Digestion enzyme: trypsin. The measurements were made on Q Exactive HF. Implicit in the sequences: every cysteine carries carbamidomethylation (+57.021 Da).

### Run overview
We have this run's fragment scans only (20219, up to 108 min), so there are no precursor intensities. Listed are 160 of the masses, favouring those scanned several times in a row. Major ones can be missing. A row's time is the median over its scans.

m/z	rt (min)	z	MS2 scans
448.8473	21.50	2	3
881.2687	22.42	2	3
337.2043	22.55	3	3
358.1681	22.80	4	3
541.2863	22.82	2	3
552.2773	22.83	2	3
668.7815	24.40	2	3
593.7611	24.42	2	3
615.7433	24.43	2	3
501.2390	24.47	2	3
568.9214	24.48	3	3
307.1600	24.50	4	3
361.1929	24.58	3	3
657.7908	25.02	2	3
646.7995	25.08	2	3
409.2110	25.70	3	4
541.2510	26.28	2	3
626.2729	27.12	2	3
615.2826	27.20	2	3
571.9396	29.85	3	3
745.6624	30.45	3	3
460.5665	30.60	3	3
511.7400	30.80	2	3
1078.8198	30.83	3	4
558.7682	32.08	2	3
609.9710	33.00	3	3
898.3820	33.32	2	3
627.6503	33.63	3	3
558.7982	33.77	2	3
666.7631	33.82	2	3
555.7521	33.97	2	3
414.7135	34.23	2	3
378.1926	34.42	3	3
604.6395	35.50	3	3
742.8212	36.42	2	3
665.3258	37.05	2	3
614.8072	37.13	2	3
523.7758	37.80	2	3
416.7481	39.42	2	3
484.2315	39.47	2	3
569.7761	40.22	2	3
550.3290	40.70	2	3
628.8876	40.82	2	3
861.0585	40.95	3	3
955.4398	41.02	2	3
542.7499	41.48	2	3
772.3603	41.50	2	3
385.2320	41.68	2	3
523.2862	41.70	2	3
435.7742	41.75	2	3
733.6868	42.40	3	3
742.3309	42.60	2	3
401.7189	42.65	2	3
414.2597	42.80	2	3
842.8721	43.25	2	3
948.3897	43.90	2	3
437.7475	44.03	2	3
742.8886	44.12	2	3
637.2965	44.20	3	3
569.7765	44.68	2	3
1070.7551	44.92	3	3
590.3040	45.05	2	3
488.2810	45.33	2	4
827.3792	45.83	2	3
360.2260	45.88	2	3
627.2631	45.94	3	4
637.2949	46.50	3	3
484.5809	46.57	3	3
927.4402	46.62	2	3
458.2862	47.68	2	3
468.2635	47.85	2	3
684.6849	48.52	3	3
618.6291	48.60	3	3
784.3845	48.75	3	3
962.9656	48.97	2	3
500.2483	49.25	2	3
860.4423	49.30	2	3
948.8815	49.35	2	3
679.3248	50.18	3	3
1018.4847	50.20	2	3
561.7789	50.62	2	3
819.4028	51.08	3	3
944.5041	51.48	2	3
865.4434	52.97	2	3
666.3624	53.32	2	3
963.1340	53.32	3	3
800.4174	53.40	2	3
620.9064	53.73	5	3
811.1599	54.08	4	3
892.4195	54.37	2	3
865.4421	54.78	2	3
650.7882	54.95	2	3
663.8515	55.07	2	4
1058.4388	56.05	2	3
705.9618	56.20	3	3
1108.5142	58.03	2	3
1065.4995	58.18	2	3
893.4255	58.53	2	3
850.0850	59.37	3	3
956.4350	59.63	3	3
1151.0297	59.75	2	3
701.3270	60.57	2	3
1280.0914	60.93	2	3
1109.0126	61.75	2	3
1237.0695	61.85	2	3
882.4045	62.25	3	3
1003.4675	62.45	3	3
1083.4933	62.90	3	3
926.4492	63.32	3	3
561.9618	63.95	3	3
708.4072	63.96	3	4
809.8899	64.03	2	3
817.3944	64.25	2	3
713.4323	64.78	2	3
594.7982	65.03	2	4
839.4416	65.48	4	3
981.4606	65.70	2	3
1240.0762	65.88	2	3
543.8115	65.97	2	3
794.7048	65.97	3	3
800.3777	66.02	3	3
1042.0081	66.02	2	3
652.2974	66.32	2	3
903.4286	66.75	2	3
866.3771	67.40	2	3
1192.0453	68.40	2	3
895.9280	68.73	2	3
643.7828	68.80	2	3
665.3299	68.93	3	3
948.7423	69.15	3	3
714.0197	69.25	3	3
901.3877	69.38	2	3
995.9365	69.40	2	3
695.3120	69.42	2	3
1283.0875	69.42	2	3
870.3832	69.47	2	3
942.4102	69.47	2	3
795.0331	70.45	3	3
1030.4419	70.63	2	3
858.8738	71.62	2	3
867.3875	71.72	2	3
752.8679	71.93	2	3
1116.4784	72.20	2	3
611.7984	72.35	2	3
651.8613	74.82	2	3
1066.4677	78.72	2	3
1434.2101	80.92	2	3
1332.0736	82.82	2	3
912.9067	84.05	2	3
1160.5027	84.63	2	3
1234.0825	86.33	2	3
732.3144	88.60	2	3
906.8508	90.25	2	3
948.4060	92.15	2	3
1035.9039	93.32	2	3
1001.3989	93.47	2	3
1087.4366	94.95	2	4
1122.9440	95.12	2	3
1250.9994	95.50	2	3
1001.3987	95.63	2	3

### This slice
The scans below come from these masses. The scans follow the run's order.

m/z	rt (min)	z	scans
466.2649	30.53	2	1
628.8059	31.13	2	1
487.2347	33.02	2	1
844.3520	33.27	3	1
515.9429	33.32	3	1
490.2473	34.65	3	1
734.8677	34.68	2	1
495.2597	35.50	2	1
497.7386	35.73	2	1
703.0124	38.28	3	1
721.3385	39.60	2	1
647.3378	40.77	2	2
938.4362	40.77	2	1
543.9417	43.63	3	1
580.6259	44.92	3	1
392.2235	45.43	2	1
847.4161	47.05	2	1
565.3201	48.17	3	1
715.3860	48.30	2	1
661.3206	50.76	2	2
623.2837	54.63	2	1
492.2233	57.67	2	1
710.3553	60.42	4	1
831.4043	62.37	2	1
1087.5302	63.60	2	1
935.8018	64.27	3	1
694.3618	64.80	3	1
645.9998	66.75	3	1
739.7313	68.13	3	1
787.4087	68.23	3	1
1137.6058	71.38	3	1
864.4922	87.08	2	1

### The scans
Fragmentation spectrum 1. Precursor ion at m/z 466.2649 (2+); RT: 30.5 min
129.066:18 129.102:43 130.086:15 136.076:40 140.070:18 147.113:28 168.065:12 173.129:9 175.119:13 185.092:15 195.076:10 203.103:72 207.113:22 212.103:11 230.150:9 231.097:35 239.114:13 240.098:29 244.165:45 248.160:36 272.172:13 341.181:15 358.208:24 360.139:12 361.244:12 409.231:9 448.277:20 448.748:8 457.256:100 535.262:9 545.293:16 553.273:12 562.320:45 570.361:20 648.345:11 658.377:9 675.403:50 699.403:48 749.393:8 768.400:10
Peaks accounted for: 129.102 (y1-H2O), 130.086 (y1-NH3), 147.113 (y1), 230.150 (y2-H2O), 239.114 (b2-H2O), 240.098 (b2-NH3), 248.160 (y2), 361.244 (y3), 448.277 (y4), 457.256 (p-H2O 2+), 545.293 (y5-NH3), 553.273 (b5-H2O), 562.320 (y5), 658.377 (y6-NH3), 675.403 (y6)
Top hit: QQLNSLTK 99%

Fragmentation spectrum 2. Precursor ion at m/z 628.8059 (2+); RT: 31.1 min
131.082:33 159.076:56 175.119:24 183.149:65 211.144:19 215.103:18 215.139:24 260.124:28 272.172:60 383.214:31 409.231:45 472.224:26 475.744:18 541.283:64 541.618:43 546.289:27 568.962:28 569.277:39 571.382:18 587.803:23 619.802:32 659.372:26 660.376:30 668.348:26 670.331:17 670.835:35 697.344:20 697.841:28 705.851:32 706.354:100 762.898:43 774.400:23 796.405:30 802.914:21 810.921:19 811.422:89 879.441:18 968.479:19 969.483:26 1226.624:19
Peaks accounted for: 175.119 (y1), 215.139 (a2), 383.214 (y3), 472.224 (y8 2+), 569.277 (y5), 619.802 (p-H2O 2+), 668.348 (y6), 796.405 (y7), 879.441 (y8-CH4SO)
Top hit: ELAM[Oxidation]QVADHAR 99%

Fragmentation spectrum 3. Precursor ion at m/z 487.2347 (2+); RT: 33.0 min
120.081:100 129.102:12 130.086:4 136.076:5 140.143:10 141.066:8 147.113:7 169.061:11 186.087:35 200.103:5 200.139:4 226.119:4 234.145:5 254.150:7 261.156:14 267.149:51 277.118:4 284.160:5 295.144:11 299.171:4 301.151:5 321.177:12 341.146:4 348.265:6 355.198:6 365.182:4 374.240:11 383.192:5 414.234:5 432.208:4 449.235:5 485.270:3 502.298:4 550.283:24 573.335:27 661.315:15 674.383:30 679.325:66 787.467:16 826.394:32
Peaks accounted for: 120.081 (F immonium), 129.102 (y1-H2O), 130.086 (y1-NH3), 147.113 (y1), 234.145 (y2), 267.149 (a2), 277.118 (int FE), 295.144 (b2), 321.177 (y3), 432.208 (y4-NH3), 449.235 (y4), 550.283 (y5), 661.315 (y6-H2O), 679.325 (y6), 826.394 (y7)
Top hit: FFETQSSK 99%
Likely co-fragmented peptide: ANLTAQINK, 2+, precursor 486.78. Ions: 186.087 (b2), 261.156 (y2), 299.171 (b3), 374.240 (y3), 502.298 (y4), 573.335 (y5), 674.383 (y6), 787.467 (y7)

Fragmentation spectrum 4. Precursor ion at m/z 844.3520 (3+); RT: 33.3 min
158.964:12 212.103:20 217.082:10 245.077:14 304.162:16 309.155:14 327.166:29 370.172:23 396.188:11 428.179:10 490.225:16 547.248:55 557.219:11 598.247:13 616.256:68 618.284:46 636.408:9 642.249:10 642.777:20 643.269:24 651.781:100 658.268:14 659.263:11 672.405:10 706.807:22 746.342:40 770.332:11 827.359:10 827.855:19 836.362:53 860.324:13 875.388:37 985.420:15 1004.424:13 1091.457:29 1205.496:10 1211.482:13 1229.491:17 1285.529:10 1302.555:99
Peaks accounted for: 212.103 (int PN), 217.082 (a2), 245.077 (b2), 304.162 (y2), 309.155 (int PTQ-H2O), 327.166 (int PTQ), 370.172 (int PGSQ), 428.179 (int PNSE), 490.225 (y4), 547.248 (y5), 557.219 (int PNSEE), 616.256 (int PTQSSD), 618.284 (y6), 642.777 (y12-H2O 2+), 643.269 (y12-NH3 2+), 651.781 (y12 2+), 658.268 (b6), 706.807 (y13-H2O 2+), 746.342 (y7), 827.359 (y16-H2O 2+), 827.855 (y16-NH3 2+), 836.362 (y16 2+), 860.324 (b8), 875.388 (y8), 1004.424 (y9), 1091.457 (y10), 1205.496 (y11), 1211.482 (b12-H2O), 1229.491 (b12), 1285.529 (y12-NH3), 1302.555 (y12)
Top hit: DEPTQSSDPGSQPNSEEQAGGEER 99%

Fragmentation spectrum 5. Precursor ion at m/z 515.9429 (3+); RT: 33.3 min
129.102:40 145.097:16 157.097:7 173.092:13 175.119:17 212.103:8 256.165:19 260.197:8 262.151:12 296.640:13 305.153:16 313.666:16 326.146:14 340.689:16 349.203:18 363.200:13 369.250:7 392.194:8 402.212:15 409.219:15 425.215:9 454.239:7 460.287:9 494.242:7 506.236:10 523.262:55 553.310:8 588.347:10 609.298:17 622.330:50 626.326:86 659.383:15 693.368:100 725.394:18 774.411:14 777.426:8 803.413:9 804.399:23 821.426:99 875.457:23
Peaks accounted for: 145.097 (a2), 173.092 (b2), 175.119 (y1), 212.103 (int PN), 262.151 (y2), 305.153 (b6-NH3 2+), 313.666 (b6 2+), 326.146 (int PNN), 363.200 (b7 2+), 392.194 (y3-NH3), 402.212 (y7-H2O 2+), 409.219 (y3), 425.215 (int PNNV), 454.239 (b9-NH3 2+), 506.236 (y4-NH3), 523.262 (y4), 609.298 (b6-NH3), 622.330 (y5), 626.326 (b6), 693.368 (y6), 725.394 (b7), 803.413 (y7-H2O), 804.399 (y7-NH3), 821.426 (y7)
Top hit: TAKPNNVQAVNFSR 99%

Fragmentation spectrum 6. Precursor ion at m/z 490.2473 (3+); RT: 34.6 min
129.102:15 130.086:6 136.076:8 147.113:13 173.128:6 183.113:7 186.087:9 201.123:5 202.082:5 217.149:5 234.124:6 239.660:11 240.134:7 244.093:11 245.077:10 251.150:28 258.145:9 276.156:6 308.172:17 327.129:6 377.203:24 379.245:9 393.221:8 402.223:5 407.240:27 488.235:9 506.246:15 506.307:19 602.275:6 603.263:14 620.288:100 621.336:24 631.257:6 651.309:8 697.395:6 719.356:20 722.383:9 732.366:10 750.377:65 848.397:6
Peaks accounted for: 129.102 (y1-H2O), 130.086 (y1-NH3), 147.113 (y1), 244.093 (int NE), 245.077 (int DE), 251.150 (b2), 258.145 (y2-H2O), 276.156 (y2), 308.172 (b3), 377.203 (y3), 379.245 (a4), 407.240 (b4), 488.235 (y4-H2O), 506.246 (y4), 506.307 (b5), 602.275 (y5-H2O), 603.263 (y5-NH3), 620.288 (y5), 621.336 (b6), 719.356 (y6), 722.383 (a7), 732.366 (b7-H2O), 750.377 (b7), 848.397 (y7)
Top hit: LHGVVDEVNETEK 99%

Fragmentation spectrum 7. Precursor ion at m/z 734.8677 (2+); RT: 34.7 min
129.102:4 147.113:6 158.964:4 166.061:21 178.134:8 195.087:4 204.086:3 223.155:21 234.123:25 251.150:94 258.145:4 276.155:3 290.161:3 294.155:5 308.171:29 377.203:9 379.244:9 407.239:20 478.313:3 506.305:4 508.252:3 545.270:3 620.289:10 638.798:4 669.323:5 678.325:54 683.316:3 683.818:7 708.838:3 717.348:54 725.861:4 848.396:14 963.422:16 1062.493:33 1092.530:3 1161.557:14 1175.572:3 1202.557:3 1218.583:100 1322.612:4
Same neutral mass as scan 6, at another charge and at about the same time. Recurring here: scan 6's b3, b4, b5, y1, y2, y3, y5 and y7.
Peaks accounted for: 129.102 (y1-H2O), 147.113 (y1), 195.087 (int HG), 223.155 (a2), 251.150 (b2), 258.145 (y2-H2O), 276.155 (y2), 290.161 (b3-H2O), 294.155 (int HGV), 308.171 (b3), 377.203 (y3), 379.244 (a4), 407.239 (b4), 478.313 (a5), 506.305 (b5), 620.289 (y5), 669.323 (y12-H2O 2+), 678.325 (y12 2+), 725.861 (p-H2O 2+), 848.396 (y7), 963.422 (y8), 1062.493 (y9), 1092.530 (b10), 1161.557 (y10), 1175.572 (b11-H2O), 1218.583 (y11), 1322.612 (b12)
Top hit: LHGVVDEVNETEK 99%

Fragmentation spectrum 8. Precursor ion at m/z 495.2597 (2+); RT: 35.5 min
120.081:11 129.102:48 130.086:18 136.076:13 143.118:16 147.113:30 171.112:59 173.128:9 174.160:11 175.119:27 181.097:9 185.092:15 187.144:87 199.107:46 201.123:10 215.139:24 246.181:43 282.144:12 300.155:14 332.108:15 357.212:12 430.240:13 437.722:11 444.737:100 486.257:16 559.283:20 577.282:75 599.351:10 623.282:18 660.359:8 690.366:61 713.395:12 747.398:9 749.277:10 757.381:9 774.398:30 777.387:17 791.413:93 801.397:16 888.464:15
Peaks accounted for: 129.102 (y1-H2O), 130.086 (y1-NH3), 147.113 (y1), 171.112 (a2), 173.128 (int IS-CO), 181.097 (b2-H2O), 187.144 (int TI-CO), 199.107 (b2), 201.123 (int IS), 215.139 (int TI), 246.181 (y2), 282.144 (b3-H2O), 300.155 (b3), 332.108 (int SDE), 357.212 (y3-H2O), 444.737 (y8 2+), 486.257 (p-H2O 2+), 577.282 (y5), 690.366 (y6), 791.413 (y7), 888.464 (y8)
Top hit: TPTISDEVK 99%

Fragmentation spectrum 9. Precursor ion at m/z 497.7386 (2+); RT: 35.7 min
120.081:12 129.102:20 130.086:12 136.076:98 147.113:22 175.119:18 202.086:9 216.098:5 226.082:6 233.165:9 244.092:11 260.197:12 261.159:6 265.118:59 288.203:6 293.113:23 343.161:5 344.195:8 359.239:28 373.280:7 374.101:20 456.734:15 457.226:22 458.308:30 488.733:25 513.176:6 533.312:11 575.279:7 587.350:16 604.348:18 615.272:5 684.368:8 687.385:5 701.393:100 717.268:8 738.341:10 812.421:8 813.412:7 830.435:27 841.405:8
Peaks accounted for: 129.102 (y1-H2O), 130.086 (y1-NH3), 147.113 (y1), 216.098 (a2), 226.082 (b2-H2O), 244.092 (b2), 260.197 (y2), 373.280 (y3), 374.101 (b3-NH3), 488.733 (p-H2O 2+), 533.312 (y4), 604.348 (y5), 687.385 (y6-CH4SO), 717.268 (b6-H2O)
Top hit: QDM[Oxidation]ACLLK 99%
Likely co-fragmented peptide: YENEVALR, 2+, precursor 497.25. Ions: 175.119 (y1), 288.203 (y2), 293.113 (b2), 359.239 (y3), 458.308 (y4), 587.350 (y5), 701.393 (y6), 830.435 (y7)

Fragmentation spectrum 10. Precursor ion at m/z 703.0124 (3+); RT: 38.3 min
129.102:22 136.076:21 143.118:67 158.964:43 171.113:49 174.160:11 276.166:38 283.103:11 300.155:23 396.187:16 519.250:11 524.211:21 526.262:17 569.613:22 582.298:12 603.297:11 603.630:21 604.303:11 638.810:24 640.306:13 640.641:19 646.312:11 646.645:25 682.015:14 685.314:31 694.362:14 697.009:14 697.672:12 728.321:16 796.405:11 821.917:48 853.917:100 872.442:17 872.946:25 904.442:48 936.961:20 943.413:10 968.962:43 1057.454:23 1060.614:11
Peaks accounted for: 143.118 (a2), 171.113 (b2), 276.166 (y2), 300.155 (b3), 519.250 (y4), 524.211 (y8 2+), 603.297 (y15 3+), 603.630 (y15 3+ M+1), 646.312 (y16 3+), 646.645 (y16 3+ M+1), 697.009 (p-H2O 3+), 821.917 (y14-CH4SO 2+), 853.917 (y14 2+), 872.442 (y15-CH4SO 2+), 872.946 (y15-CH4SO 2+ M+1), 904.442 (y15 2+), 936.961 (y16-CH4SO 2+), 968.962 (y16 2+), 1060.614 (b10)
Top hit: GLETPLRPPVHEM[Oxidation]DNETR 90%

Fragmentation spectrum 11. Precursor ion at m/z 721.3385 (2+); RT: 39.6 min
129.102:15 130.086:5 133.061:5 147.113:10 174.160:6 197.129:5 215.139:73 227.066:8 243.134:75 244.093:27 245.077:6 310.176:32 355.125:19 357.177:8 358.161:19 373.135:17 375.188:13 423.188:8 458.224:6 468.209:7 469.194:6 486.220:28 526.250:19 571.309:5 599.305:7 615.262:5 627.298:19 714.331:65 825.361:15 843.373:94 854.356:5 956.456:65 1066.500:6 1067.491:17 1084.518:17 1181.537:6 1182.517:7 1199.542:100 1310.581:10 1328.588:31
Peaks accounted for: 129.102 (y1-H2O), 130.086 (y1-NH3), 147.113 (y1), 215.139 (a2), 227.066 (int ED-H2O), 243.134 (b2), 244.093 (int DQ), 245.077 (int ED), 310.176 (y2), 355.125 (int EDQ-H2O), 357.177 (int DQL), 358.161 (b3), 373.135 (int EDQ), 458.224 (a4), 468.209 (b4-H2O), 469.194 (b4-NH3), 486.220 (b4), 526.250 (y4), 571.309 (a5), 599.305 (b5), 627.298 (y5), 714.331 (y6), 825.361 (y7-H2O), 843.373 (y7), 956.456 (y8), 1066.500 (y9-H2O), 1067.491 (y9-NH3), 1084.518 (y9), 1181.537 (y10-H2O), 1182.517 (y10-NH3), 1199.542 (y10), 1310.581 (y11-H2O), 1328.588 (y11)
Top hit: IEDQLESTSEYK 99%

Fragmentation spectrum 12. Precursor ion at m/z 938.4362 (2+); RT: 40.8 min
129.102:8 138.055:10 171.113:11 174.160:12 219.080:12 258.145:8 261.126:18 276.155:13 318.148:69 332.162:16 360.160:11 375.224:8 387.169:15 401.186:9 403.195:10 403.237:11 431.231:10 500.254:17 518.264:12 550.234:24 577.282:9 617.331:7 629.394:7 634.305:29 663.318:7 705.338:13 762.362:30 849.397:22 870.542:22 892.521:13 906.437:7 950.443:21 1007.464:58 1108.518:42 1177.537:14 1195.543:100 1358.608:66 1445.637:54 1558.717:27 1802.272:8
Peaks accounted for: 129.102 (y1-H2O), 171.113 (b2), 219.080 (int AM[Oxidation]), 258.145 (y2-H2O), 261.126 (int M[Oxidation]L), 276.155 (y2), 318.148 (b3), 332.162 (int AM[Oxidation]L), 375.224 (y3), 403.237 (a4), 431.231 (b4), 500.254 (b5-H2O), 518.264 (b5), 577.282 (y5), 617.331 (b6-CH4SO), 634.305 (y6), 663.318 (b6-H2O), 705.338 (y7), 762.362 (y8), 849.397 (y9), 906.437 (p-CH4SO 2+), 950.443 (y10), 1007.464 (y11), 1108.518 (y12), 1177.537 (y13-H2O), 1195.543 (y13), 1358.608 (y14), 1445.637 (y15), 1558.717 (y16)
Top hit: VAM[Oxidation]LSYSTGTSGAGSDVEK 99%

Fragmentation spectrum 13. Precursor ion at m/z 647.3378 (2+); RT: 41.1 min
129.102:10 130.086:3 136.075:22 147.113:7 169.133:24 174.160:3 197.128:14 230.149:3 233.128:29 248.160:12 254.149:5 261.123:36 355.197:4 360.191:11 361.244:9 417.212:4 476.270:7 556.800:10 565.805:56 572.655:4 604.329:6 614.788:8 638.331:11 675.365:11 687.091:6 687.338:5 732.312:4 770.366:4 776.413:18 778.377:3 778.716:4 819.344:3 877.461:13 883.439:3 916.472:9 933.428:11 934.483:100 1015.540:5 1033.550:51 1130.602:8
Peaks accounted for: 129.102 (y1-H2O), 130.086 (y1-NH3), 136.075 (Y immonium), 147.113 (y1), 169.133 (int PV-CO), 197.128 (int PV), 230.149 (y2-H2O), 233.128 (a2), 248.160 (y2), 254.149 (int PVG), 261.123 (b2), 355.197 (int PVGT), 360.191 (b3), 361.244 (y3), 417.212 (b4), 476.270 (y4), 556.800 (y11-H2O 2+), 565.805 (y11 2+), 604.329 (y5), 638.331 (p-H2O 2+), 675.365 (y6), 776.413 (y7), 877.461 (y8), 916.472 (y9-H2O), 933.428 (b9), 934.483 (y9), 1015.540 (y10-H2O), 1033.550 (y10), 1130.602 (y11)
Top hit: YPVGTTAQDLTK 99%

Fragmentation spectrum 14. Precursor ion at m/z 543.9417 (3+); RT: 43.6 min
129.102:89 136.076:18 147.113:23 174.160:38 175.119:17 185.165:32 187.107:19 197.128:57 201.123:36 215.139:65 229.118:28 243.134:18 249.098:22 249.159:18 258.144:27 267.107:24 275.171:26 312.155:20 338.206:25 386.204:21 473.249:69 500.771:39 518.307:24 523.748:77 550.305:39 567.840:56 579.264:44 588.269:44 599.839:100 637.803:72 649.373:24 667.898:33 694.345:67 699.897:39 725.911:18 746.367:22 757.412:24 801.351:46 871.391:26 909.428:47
Peaks accounted for: 129.102 (y1-H2O), 136.076 (Y immonium), 147.113 (y1), 215.139 (a2), 243.134 (b2), 258.144 (y2-NH3), 275.171 (y2), 338.206 (b3-H2O), 386.204 (y3-H2O), 523.748 (y8 2+), 579.264 (y9-H2O 2+), 588.269 (y9 2+), 637.803 (y10 2+), 694.345 (y11 2+), 746.367 (y6), 909.428 (y7)
Top hit: EILVEHYDNIEQK 99%

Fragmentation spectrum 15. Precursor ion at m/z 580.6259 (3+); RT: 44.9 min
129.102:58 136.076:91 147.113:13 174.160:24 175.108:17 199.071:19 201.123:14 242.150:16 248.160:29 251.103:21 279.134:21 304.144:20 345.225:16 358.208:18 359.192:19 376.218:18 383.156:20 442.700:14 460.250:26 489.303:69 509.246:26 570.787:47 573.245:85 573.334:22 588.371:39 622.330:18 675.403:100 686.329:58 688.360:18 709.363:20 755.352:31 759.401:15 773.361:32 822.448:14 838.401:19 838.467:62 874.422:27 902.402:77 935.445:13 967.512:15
Peaks accounted for: 129.102 (y1-H2O), 136.076 (Y immonium), 147.113 (y1), 201.123 (int LS), 242.150 (int IQ), 248.160 (y2), 251.103 (int YS), 304.144 (b2), 358.208 (y3-H2O), 359.192 (y3-NH3), 376.218 (y3), 442.700 (b8-H2O 2+), 489.303 (y4), 509.246 (b5-CH4SO), 573.245 (b5), 588.371 (y5), 622.330 (b6-CH4SO), 675.403 (y6), 686.329 (b6), 709.363 (b7-CH4SO), 755.352 (b7-H2O), 773.361 (b7), 838.401 (b8-CH4SO), 838.467 (y7), 902.402 (b8), 967.512 (y8)
Top hit: RM[Oxidation]PGDLSEYSVIQTK 99%

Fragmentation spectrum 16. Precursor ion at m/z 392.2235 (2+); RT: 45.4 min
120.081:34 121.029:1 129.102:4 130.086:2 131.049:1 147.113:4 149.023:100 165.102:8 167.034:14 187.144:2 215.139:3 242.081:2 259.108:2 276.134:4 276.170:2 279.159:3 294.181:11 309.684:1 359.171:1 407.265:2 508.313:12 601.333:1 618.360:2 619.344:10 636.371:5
Peaks accounted for: 120.081 (F immonium), 129.102 (y1-H2O), 130.086 (y1-NH3), 147.113 (y1), 276.134 (b3), 276.170 (y2-H2O), 294.181 (y2), 359.171 (b4-H2O), 407.265 (y3), 508.313 (y4)
Top hit: GFATIFK 50%; FGATIFK 45%

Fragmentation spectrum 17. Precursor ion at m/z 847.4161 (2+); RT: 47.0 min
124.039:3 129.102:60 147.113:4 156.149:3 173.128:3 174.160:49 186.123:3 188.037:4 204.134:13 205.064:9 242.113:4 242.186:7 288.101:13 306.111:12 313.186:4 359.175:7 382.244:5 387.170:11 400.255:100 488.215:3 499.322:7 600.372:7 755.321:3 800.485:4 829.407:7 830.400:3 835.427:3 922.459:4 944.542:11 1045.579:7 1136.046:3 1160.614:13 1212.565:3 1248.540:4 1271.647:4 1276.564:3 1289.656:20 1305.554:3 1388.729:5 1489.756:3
Peaks accounted for: 129.102 (y1-H2O), 147.113 (y1), 186.123 (y2-H2O), 204.134 (y2), 205.064 (b2), 242.113 (b3-CH4SO), 288.101 (b3-H2O), 306.111 (b3), 382.244 (y4-H2O), 387.170 (b4-H2O), 400.255 (y4), 499.322 (y5), 600.372 (y6), 800.485 (y8), 944.542 (y10), 1045.579 (y11), 1160.614 (y12), 1271.647 (y13-H2O), 1276.564 (b13-H2O), 1289.656 (y13), 1388.729 (y14)
Top hit: GM[Oxidation]TVEDTGSSITVPVGK 99%

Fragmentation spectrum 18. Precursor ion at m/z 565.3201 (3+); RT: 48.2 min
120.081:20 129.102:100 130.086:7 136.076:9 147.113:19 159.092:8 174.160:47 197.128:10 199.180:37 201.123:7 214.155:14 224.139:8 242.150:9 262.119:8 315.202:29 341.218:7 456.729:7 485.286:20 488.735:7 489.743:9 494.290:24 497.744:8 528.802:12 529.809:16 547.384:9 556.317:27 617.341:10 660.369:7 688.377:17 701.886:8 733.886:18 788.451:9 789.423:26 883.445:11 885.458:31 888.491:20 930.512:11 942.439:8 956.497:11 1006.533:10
Peaks accounted for: 129.102 (y1-H2O), 130.086 (y1-NH3), 147.113 (y1), 199.180 (a2), 201.123 (y2-NH3), 315.202 (y3), 660.369 (y12 2+), 701.886 (y13-CH4SO 2+), 733.886 (y13 2+), 1006.533 (y9)
Top hit: IIM[Oxidation]LTVHTENPLPAK at M+1 80%

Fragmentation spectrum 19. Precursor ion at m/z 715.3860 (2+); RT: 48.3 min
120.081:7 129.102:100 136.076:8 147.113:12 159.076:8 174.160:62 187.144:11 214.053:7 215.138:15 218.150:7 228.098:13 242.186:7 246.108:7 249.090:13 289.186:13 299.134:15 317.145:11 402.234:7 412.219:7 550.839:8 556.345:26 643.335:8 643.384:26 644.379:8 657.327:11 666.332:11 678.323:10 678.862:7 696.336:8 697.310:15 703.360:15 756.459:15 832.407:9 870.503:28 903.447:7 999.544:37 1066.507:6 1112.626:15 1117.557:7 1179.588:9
Peaks accounted for: 129.102 (y1-H2O), 147.113 (y1), 159.076 (b2), 218.150 (y2), 228.098 (b3-H2O), 246.108 (b3), 289.186 (y3), 299.134 (b4-H2O), 317.145 (b4), 412.219 (b5-H2O), 556.345 (y6), 756.459 (y8), 870.503 (y9), 999.544 (y10), 1112.626 (y11)
Top hit: TGSALENLSPAVAAK at M+1 90%

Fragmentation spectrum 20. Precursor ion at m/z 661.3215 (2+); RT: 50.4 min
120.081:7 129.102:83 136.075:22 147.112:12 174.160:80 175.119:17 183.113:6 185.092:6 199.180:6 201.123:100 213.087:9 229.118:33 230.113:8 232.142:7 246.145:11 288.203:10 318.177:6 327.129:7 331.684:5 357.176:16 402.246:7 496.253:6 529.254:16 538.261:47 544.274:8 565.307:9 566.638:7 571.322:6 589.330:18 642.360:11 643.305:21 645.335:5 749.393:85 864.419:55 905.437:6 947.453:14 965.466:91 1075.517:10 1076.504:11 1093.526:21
Peaks accounted for: 136.075 (Y immonium), 175.119 (y1), 185.092 (int SP), 201.123 (a2), 229.118 (b2), 230.113 (int QT), 288.203 (y2), 331.684 (y5 2+), 357.176 (b3), 402.246 (y3), 538.261 (y9-H2O 2+), 565.307 (y4), 645.335 (y5-NH3), 749.393 (y6), 864.419 (y7), 947.453 (y8-H2O), 965.466 (y8), 1075.517 (y9-H2O), 1076.504 (y9-NH3), 1093.526 (y9)
Top hit: DLQTDSPYNLR 99%

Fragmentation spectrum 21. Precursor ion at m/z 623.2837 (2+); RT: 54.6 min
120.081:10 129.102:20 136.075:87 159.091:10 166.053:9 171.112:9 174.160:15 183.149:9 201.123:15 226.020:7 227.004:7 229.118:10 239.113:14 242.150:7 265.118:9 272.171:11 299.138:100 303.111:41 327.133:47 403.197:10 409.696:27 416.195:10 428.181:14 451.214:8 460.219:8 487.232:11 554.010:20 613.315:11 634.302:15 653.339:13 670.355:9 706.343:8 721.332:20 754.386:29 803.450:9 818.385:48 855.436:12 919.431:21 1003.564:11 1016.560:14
Peaks accounted for: 120.081 (F immonium), 136.075 (Y immonium), 166.053 (y1), 239.113 (y2-CH4SO), 265.118 (int YT), 299.138 (a2), 303.111 (y2), 327.133 (b2), 403.197 (int PSFA), 409.696 (y7 2+), 416.195 (y3), 428.181 (b3), 451.214 (y8-H2O 2+), 460.219 (y8 2+), 487.232 (y4), 634.302 (y5), 653.339 (int PSFAIH), 721.332 (y6), 754.386 (y7-CH4SO), 818.385 (y7), 855.436 (y8-CH4SO), 919.431 (y8)
Top hit: YYTPSFAIHM[Oxidation] 99%

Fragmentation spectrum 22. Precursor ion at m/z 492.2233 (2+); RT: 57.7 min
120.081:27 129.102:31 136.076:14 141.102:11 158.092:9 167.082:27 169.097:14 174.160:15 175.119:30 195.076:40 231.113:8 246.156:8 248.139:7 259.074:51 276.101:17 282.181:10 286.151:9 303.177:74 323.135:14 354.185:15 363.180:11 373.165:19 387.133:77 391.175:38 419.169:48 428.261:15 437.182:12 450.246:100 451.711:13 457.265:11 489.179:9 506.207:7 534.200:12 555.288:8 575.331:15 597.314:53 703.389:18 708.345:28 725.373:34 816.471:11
Peaks accounted for: 120.081 (F immonium), 158.092 (y1-NH3), 175.119 (y1), 195.076 (b2-CH4SO), 246.156 (y2), 259.074 (b2), 276.101 (int M[Oxidation]Q), 286.151 (y3-NH3), 303.177 (y3), 323.135 (b3-CH4SO), 387.133 (b3), 450.246 (y4), 506.207 (a4), 534.200 (b4), 597.314 (y5), 708.345 (y6-NH3), 725.373 (y6)
Top hit: [Gln->pyro-Glu]-QM[Oxidation]QFFGAR 99%

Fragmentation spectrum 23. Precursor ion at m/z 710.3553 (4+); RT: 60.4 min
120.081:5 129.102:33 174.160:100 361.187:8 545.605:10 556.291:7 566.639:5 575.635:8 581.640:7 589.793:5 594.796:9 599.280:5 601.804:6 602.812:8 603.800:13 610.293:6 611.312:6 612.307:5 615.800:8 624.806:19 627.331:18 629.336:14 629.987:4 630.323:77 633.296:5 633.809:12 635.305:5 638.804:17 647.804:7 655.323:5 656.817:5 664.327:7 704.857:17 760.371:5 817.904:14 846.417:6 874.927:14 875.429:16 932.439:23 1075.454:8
Peaks accounted for: 120.081 (F immonium), 361.187 (b3), 545.605 (y14 3+), 602.812 (y10 2+), 704.857 (y12 2+), 760.371 (y13-H2O 2+), 817.904 (y14 2+), 846.417 (y15 2+), 874.927 (y16 2+), 875.429 (y16 2+ M+1), 932.439 (y17 2+)
Top hit: VFNVLGETIDGGPEFGPDAERNPIHR at M+2 90%

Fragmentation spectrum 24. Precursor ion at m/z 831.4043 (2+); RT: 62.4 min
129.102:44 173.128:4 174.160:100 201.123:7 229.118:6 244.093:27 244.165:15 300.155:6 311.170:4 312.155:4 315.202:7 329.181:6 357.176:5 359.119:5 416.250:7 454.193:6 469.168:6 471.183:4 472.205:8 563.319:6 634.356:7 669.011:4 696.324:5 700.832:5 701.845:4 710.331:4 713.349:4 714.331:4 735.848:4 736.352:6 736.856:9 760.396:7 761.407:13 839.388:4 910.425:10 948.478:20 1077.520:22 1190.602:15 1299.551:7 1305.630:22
Peaks accounted for: 129.102 (y1-H2O), 201.123 (int LD-CO), 229.118 (int LD), 244.093 (b3), 244.165 (y2), 300.155 (int DAL), 315.202 (y3), 329.181 (a4), 357.176 (b4), 416.250 (y4), 454.193 (b5-H2O), 472.205 (b5), 563.319 (y5), 634.356 (y6), 696.324 (b7-H2O), 714.331 (b7), 948.478 (y9), 1077.520 (y10), 1190.602 (y11), 1305.630 (y12)
Top hit: GDALDLEDAQAFTAPK 99%

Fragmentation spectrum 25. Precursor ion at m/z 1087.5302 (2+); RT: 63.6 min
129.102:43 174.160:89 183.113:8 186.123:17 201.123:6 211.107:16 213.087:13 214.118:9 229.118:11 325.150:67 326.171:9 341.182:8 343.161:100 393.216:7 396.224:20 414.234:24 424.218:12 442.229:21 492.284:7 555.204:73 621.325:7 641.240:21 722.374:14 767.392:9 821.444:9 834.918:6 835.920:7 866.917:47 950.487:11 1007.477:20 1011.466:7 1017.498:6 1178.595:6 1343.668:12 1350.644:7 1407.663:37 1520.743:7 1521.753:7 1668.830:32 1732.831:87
Peaks accounted for: 129.102 (y1-H2O), 186.123 (int VN-CO), 201.123 (a2), 211.107 (b2-H2O), 213.087 (int PD), 214.118 (int VN), 229.118 (b2), 325.150 (b3-H2O), 326.171 (int PDI), 343.161 (b3), 393.216 (y3), 414.234 (a4), 424.218 (b4-H2O), 442.229 (b4), 492.284 (y4), 621.325 (y5), 722.374 (y6), 767.392 (b7), 821.444 (y7), 834.918 (y16-CH4SO 2+), 866.917 (y16 2+), 950.487 (y8), 1178.595 (y10), 1343.668 (y13-CH4SO), 1350.644 (y12), 1407.663 (y13), 1520.743 (y14), 1521.753 (y14 M+1), 1668.830 (y16-CH4SO), 1732.831 (y16)
Top hit: EVNVPDIGGDEVEVTEVM[Oxidation]VK 99%

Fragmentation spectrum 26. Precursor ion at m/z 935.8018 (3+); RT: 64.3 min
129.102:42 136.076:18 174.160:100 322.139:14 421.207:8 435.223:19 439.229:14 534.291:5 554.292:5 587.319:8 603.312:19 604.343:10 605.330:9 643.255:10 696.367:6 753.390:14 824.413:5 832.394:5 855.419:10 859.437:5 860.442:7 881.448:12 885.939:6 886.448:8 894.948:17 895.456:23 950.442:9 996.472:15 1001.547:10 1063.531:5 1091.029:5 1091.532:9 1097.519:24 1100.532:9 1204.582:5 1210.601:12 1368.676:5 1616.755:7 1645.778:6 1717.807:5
Peaks accounted for: 136.076 (Y immonium), 322.139 (b3), 421.207 (b4), 439.229 (y3), 534.291 (b5), 554.292 (int PNTGLA), 587.319 (b6-H2O), 605.330 (b6), 696.367 (y6), 753.390 (y7), 881.448 (y8), 996.472 (y9), 1091.029 (y21-H2O 2+), 1091.532 (y21-NH3 2+), 1097.519 (y10), 1210.601 (y11), 1368.676 (y13), 1645.778 (y15)
Top hit: TGYVLAPNTGLAYNGTLTDQGGTVTYR at M+2 45%; TGYVLAPNTGLAYN[Deamidated]GTLTDQGGTVTYR at M+1 35%; TGYVLAPN[Deamidated]TGLAYNGTLTDQGGTVTYR at M+1 15%

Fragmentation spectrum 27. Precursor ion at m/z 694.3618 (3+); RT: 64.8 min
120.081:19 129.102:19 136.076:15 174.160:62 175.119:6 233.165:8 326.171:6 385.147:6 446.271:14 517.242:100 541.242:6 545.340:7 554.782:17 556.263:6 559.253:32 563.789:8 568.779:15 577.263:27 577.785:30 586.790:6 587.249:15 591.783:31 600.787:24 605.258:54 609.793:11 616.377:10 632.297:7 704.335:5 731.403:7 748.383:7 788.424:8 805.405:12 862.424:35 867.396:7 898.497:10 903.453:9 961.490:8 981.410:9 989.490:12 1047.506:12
Peaks accounted for: 120.081 (F immonium), 129.102 (y1-H2O), 233.165 (a2), 748.383 (y8), 805.405 (b8), 862.424 (y10), 961.490 (y11), 989.490 (b10-H2O)
Top hit: FLGTLSDATTIVGGGDSTAAVK 60%

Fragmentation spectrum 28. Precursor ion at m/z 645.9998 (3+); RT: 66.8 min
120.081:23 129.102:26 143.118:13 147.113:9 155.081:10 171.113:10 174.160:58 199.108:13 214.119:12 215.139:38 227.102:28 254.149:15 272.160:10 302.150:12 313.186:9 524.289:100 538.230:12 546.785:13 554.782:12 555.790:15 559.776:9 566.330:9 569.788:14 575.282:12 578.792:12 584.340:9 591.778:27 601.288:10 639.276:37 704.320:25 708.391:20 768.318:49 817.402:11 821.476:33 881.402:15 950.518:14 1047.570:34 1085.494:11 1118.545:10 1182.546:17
Peaks accounted for: 120.081 (F immonium), 143.118 (a2), 171.113 (b2), 254.149 (b3-H2O), 272.160 (b3), 302.150 (int PGF), 313.186 (int VNV), 538.230 (y4), 559.776 (y10-CH4SO 2+), 566.330 (b6-H2O), 575.282 (y5-CH4SO), 584.340 (b6), 591.778 (y10 2+), 639.276 (y5), 704.320 (y6-CH4SO), 768.318 (y6), 817.402 (y7-CH4SO), 881.402 (y7), 1085.494 (y9), 1118.545 (y10-CH4SO), 1182.546 (y10)
Top hit: GITVNVVAPGFIETDM[Oxidation]TR 99%
Likely co-fragmented peptide: ELPELTAEFIK, 2+, precursor 645.35. Ions: 147.113 (y1), 708.391 (y6), 821.476 (y7), 950.518 (y8), 1047.570 (y9)

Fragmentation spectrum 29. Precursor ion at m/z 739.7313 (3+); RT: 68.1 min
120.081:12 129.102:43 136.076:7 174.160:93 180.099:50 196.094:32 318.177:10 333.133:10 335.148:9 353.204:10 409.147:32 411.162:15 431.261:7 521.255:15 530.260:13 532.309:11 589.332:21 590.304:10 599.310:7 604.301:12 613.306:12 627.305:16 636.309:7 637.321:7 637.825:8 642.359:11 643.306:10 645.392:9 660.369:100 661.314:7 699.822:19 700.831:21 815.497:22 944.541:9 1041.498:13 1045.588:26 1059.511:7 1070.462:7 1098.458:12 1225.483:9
Peaks accounted for: 129.102 (y1-H2O), 318.177 (y3), 431.261 (y4), 532.309 (y5), 645.392 (y6), 815.497 (y8), 944.541 (y9), 1041.498 (b10-H2O), 1045.588 (y10), 1059.511 (b10)
Top hit: LPTM[Oxidation]QIGSQSITEGLLTLGNK 90%

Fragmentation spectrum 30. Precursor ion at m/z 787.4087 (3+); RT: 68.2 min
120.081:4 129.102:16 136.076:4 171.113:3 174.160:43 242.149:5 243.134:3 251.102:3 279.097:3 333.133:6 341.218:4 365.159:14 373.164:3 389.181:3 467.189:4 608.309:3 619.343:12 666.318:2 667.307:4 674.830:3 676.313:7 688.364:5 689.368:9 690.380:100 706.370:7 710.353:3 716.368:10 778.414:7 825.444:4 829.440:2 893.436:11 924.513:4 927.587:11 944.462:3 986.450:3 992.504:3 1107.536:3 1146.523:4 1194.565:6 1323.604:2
Peaks accounted for: 129.102 (y1-H2O), 171.113 (b2), 242.149 (b3), 341.218 (b4), 608.309 (y5), 778.414 (y7), 825.444 (b9), 829.440 (y8-CH4SO), 893.436 (y8), 924.513 (b10), 992.504 (y9), 1107.536 (y10), 1194.565 (y11), 1323.604 (y12)
Top hit: VAAVVNN[Deamidated]GVVLESDVDGLM[Oxidation]QSVK 80%; VAAVVN[Deamidated]NGVVLESDVDGLM[Oxidation]QSVK 15%

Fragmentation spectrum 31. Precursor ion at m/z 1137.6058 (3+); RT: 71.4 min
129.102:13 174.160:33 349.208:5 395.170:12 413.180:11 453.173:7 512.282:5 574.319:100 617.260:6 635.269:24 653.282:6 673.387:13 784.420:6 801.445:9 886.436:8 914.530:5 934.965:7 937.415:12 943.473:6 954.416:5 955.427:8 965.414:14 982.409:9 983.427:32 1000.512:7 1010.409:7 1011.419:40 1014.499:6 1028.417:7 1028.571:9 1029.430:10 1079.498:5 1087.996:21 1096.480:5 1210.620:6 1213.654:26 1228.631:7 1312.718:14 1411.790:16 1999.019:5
Peaks accounted for: 129.102 (y1-H2O), 349.208 (y3), 574.319 (y6), 673.387 (y7), 784.420 (y8-NH3), 801.445 (y8), 886.436 (b8), 914.530 (y9), 943.473 (b18 2+), 1014.499 (b9), 1028.571 (y10), 1210.620 (b11-H2O), 1213.654 (y12), 1228.631 (b11), 1312.718 (y13), 1411.790 (y14), 1999.019 (b19)
Top hit: YNTSVHALQTLN[Deamidated]GLSGDLIVVGQNIQVPGATTK at M+1 90%

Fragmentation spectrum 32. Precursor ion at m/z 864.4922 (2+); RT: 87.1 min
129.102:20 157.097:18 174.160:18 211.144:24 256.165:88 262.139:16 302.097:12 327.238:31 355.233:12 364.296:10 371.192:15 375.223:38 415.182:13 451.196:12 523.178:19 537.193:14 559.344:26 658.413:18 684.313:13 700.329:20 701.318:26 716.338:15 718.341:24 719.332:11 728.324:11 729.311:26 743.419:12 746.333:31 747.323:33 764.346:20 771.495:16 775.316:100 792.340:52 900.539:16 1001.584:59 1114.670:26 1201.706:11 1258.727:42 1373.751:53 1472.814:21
Peaks accounted for: 129.102 (a2), 157.097 (b2), 256.165 (b3), 262.139 (y2), 327.238 (a4), 355.233 (b4), 371.192 (int GVVD), 375.223 (y3), 559.344 (y5), 658.413 (y6), 771.495 (y7), 900.539 (y8), 1001.584 (y9), 1114.670 (y10), 1201.706 (y11), 1258.727 (y12), 1373.751 (y13), 1472.814 (y14)
Top hit: VGVVDGSLTELVAILDK 99%

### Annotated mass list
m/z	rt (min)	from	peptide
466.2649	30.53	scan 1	QQLNSLTK
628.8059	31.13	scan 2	ELAM[Oxidation]QVADHAR
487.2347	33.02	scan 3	FFETQSSK
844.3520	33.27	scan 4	DEPTQSSDPGSQPNSEEQAGGEER
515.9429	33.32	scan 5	TAKPNNVQAVNFSR
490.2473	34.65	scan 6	LHGVVDEVNETEK
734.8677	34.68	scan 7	LHGVVDEVNETEK
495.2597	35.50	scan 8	TPTISDEVK
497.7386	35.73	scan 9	QDM[Oxidation]ACLLK
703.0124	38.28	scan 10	GLETPLRPPVHEM[Oxidation]DNETR
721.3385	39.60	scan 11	IEDQLESTSEYK
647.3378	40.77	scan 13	YPVGTTAQDLTK
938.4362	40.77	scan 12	VAM[Oxidation]LSYSTGTSGAGSDVEK
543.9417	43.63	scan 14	EILVEHYDNIEQK
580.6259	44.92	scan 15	RM[Oxidation]PGDLSEYSVIQTK
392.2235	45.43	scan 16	GFATIFK (uncertain)
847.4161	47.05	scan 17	GM[Oxidation]TVEDTGSSITVPVGK
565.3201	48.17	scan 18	IIM[Oxidation]LTVHTENPLPAK at M+1 (uncertain)
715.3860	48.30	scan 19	TGSALENLSPAVAAK at M+1
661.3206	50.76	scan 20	DLQTDSPYNLR
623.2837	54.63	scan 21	YYTPSFAIHM[Oxidation]
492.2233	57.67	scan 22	[Gln->pyro-Glu]-QM[Oxidation]QFFGAR
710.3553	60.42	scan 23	VFNVLGETIDGGPEFGPDAERNPIHR at M+2
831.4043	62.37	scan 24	GDALDLEDAQAFTAPK
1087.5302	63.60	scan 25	EVNVPDIGGDEVEVTEVM[Oxidation]VK
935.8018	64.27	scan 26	TGYVLAPNTGLAYNGTLTDQGGTVTYR at M+2 (uncertain)
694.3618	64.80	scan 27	FLGTLSDATTIVGGGDSTAAVK (uncertain)
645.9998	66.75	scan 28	GITVNVVAPGFIETDM[Oxidation]TR
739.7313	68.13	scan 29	LPTM[Oxidation]QIGSQSITEGLLTLGNK
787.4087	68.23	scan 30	VAAVVNN[Deamidated]GVVLESDVDGLM[Oxidation]QSVK (site uncertain)
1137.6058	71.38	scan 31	YNTSVHALQTLN[Deamidated]GLSGDLIVVGQNIQVPGATTK at M+1
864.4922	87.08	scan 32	VGVVDGSLTELVAILDK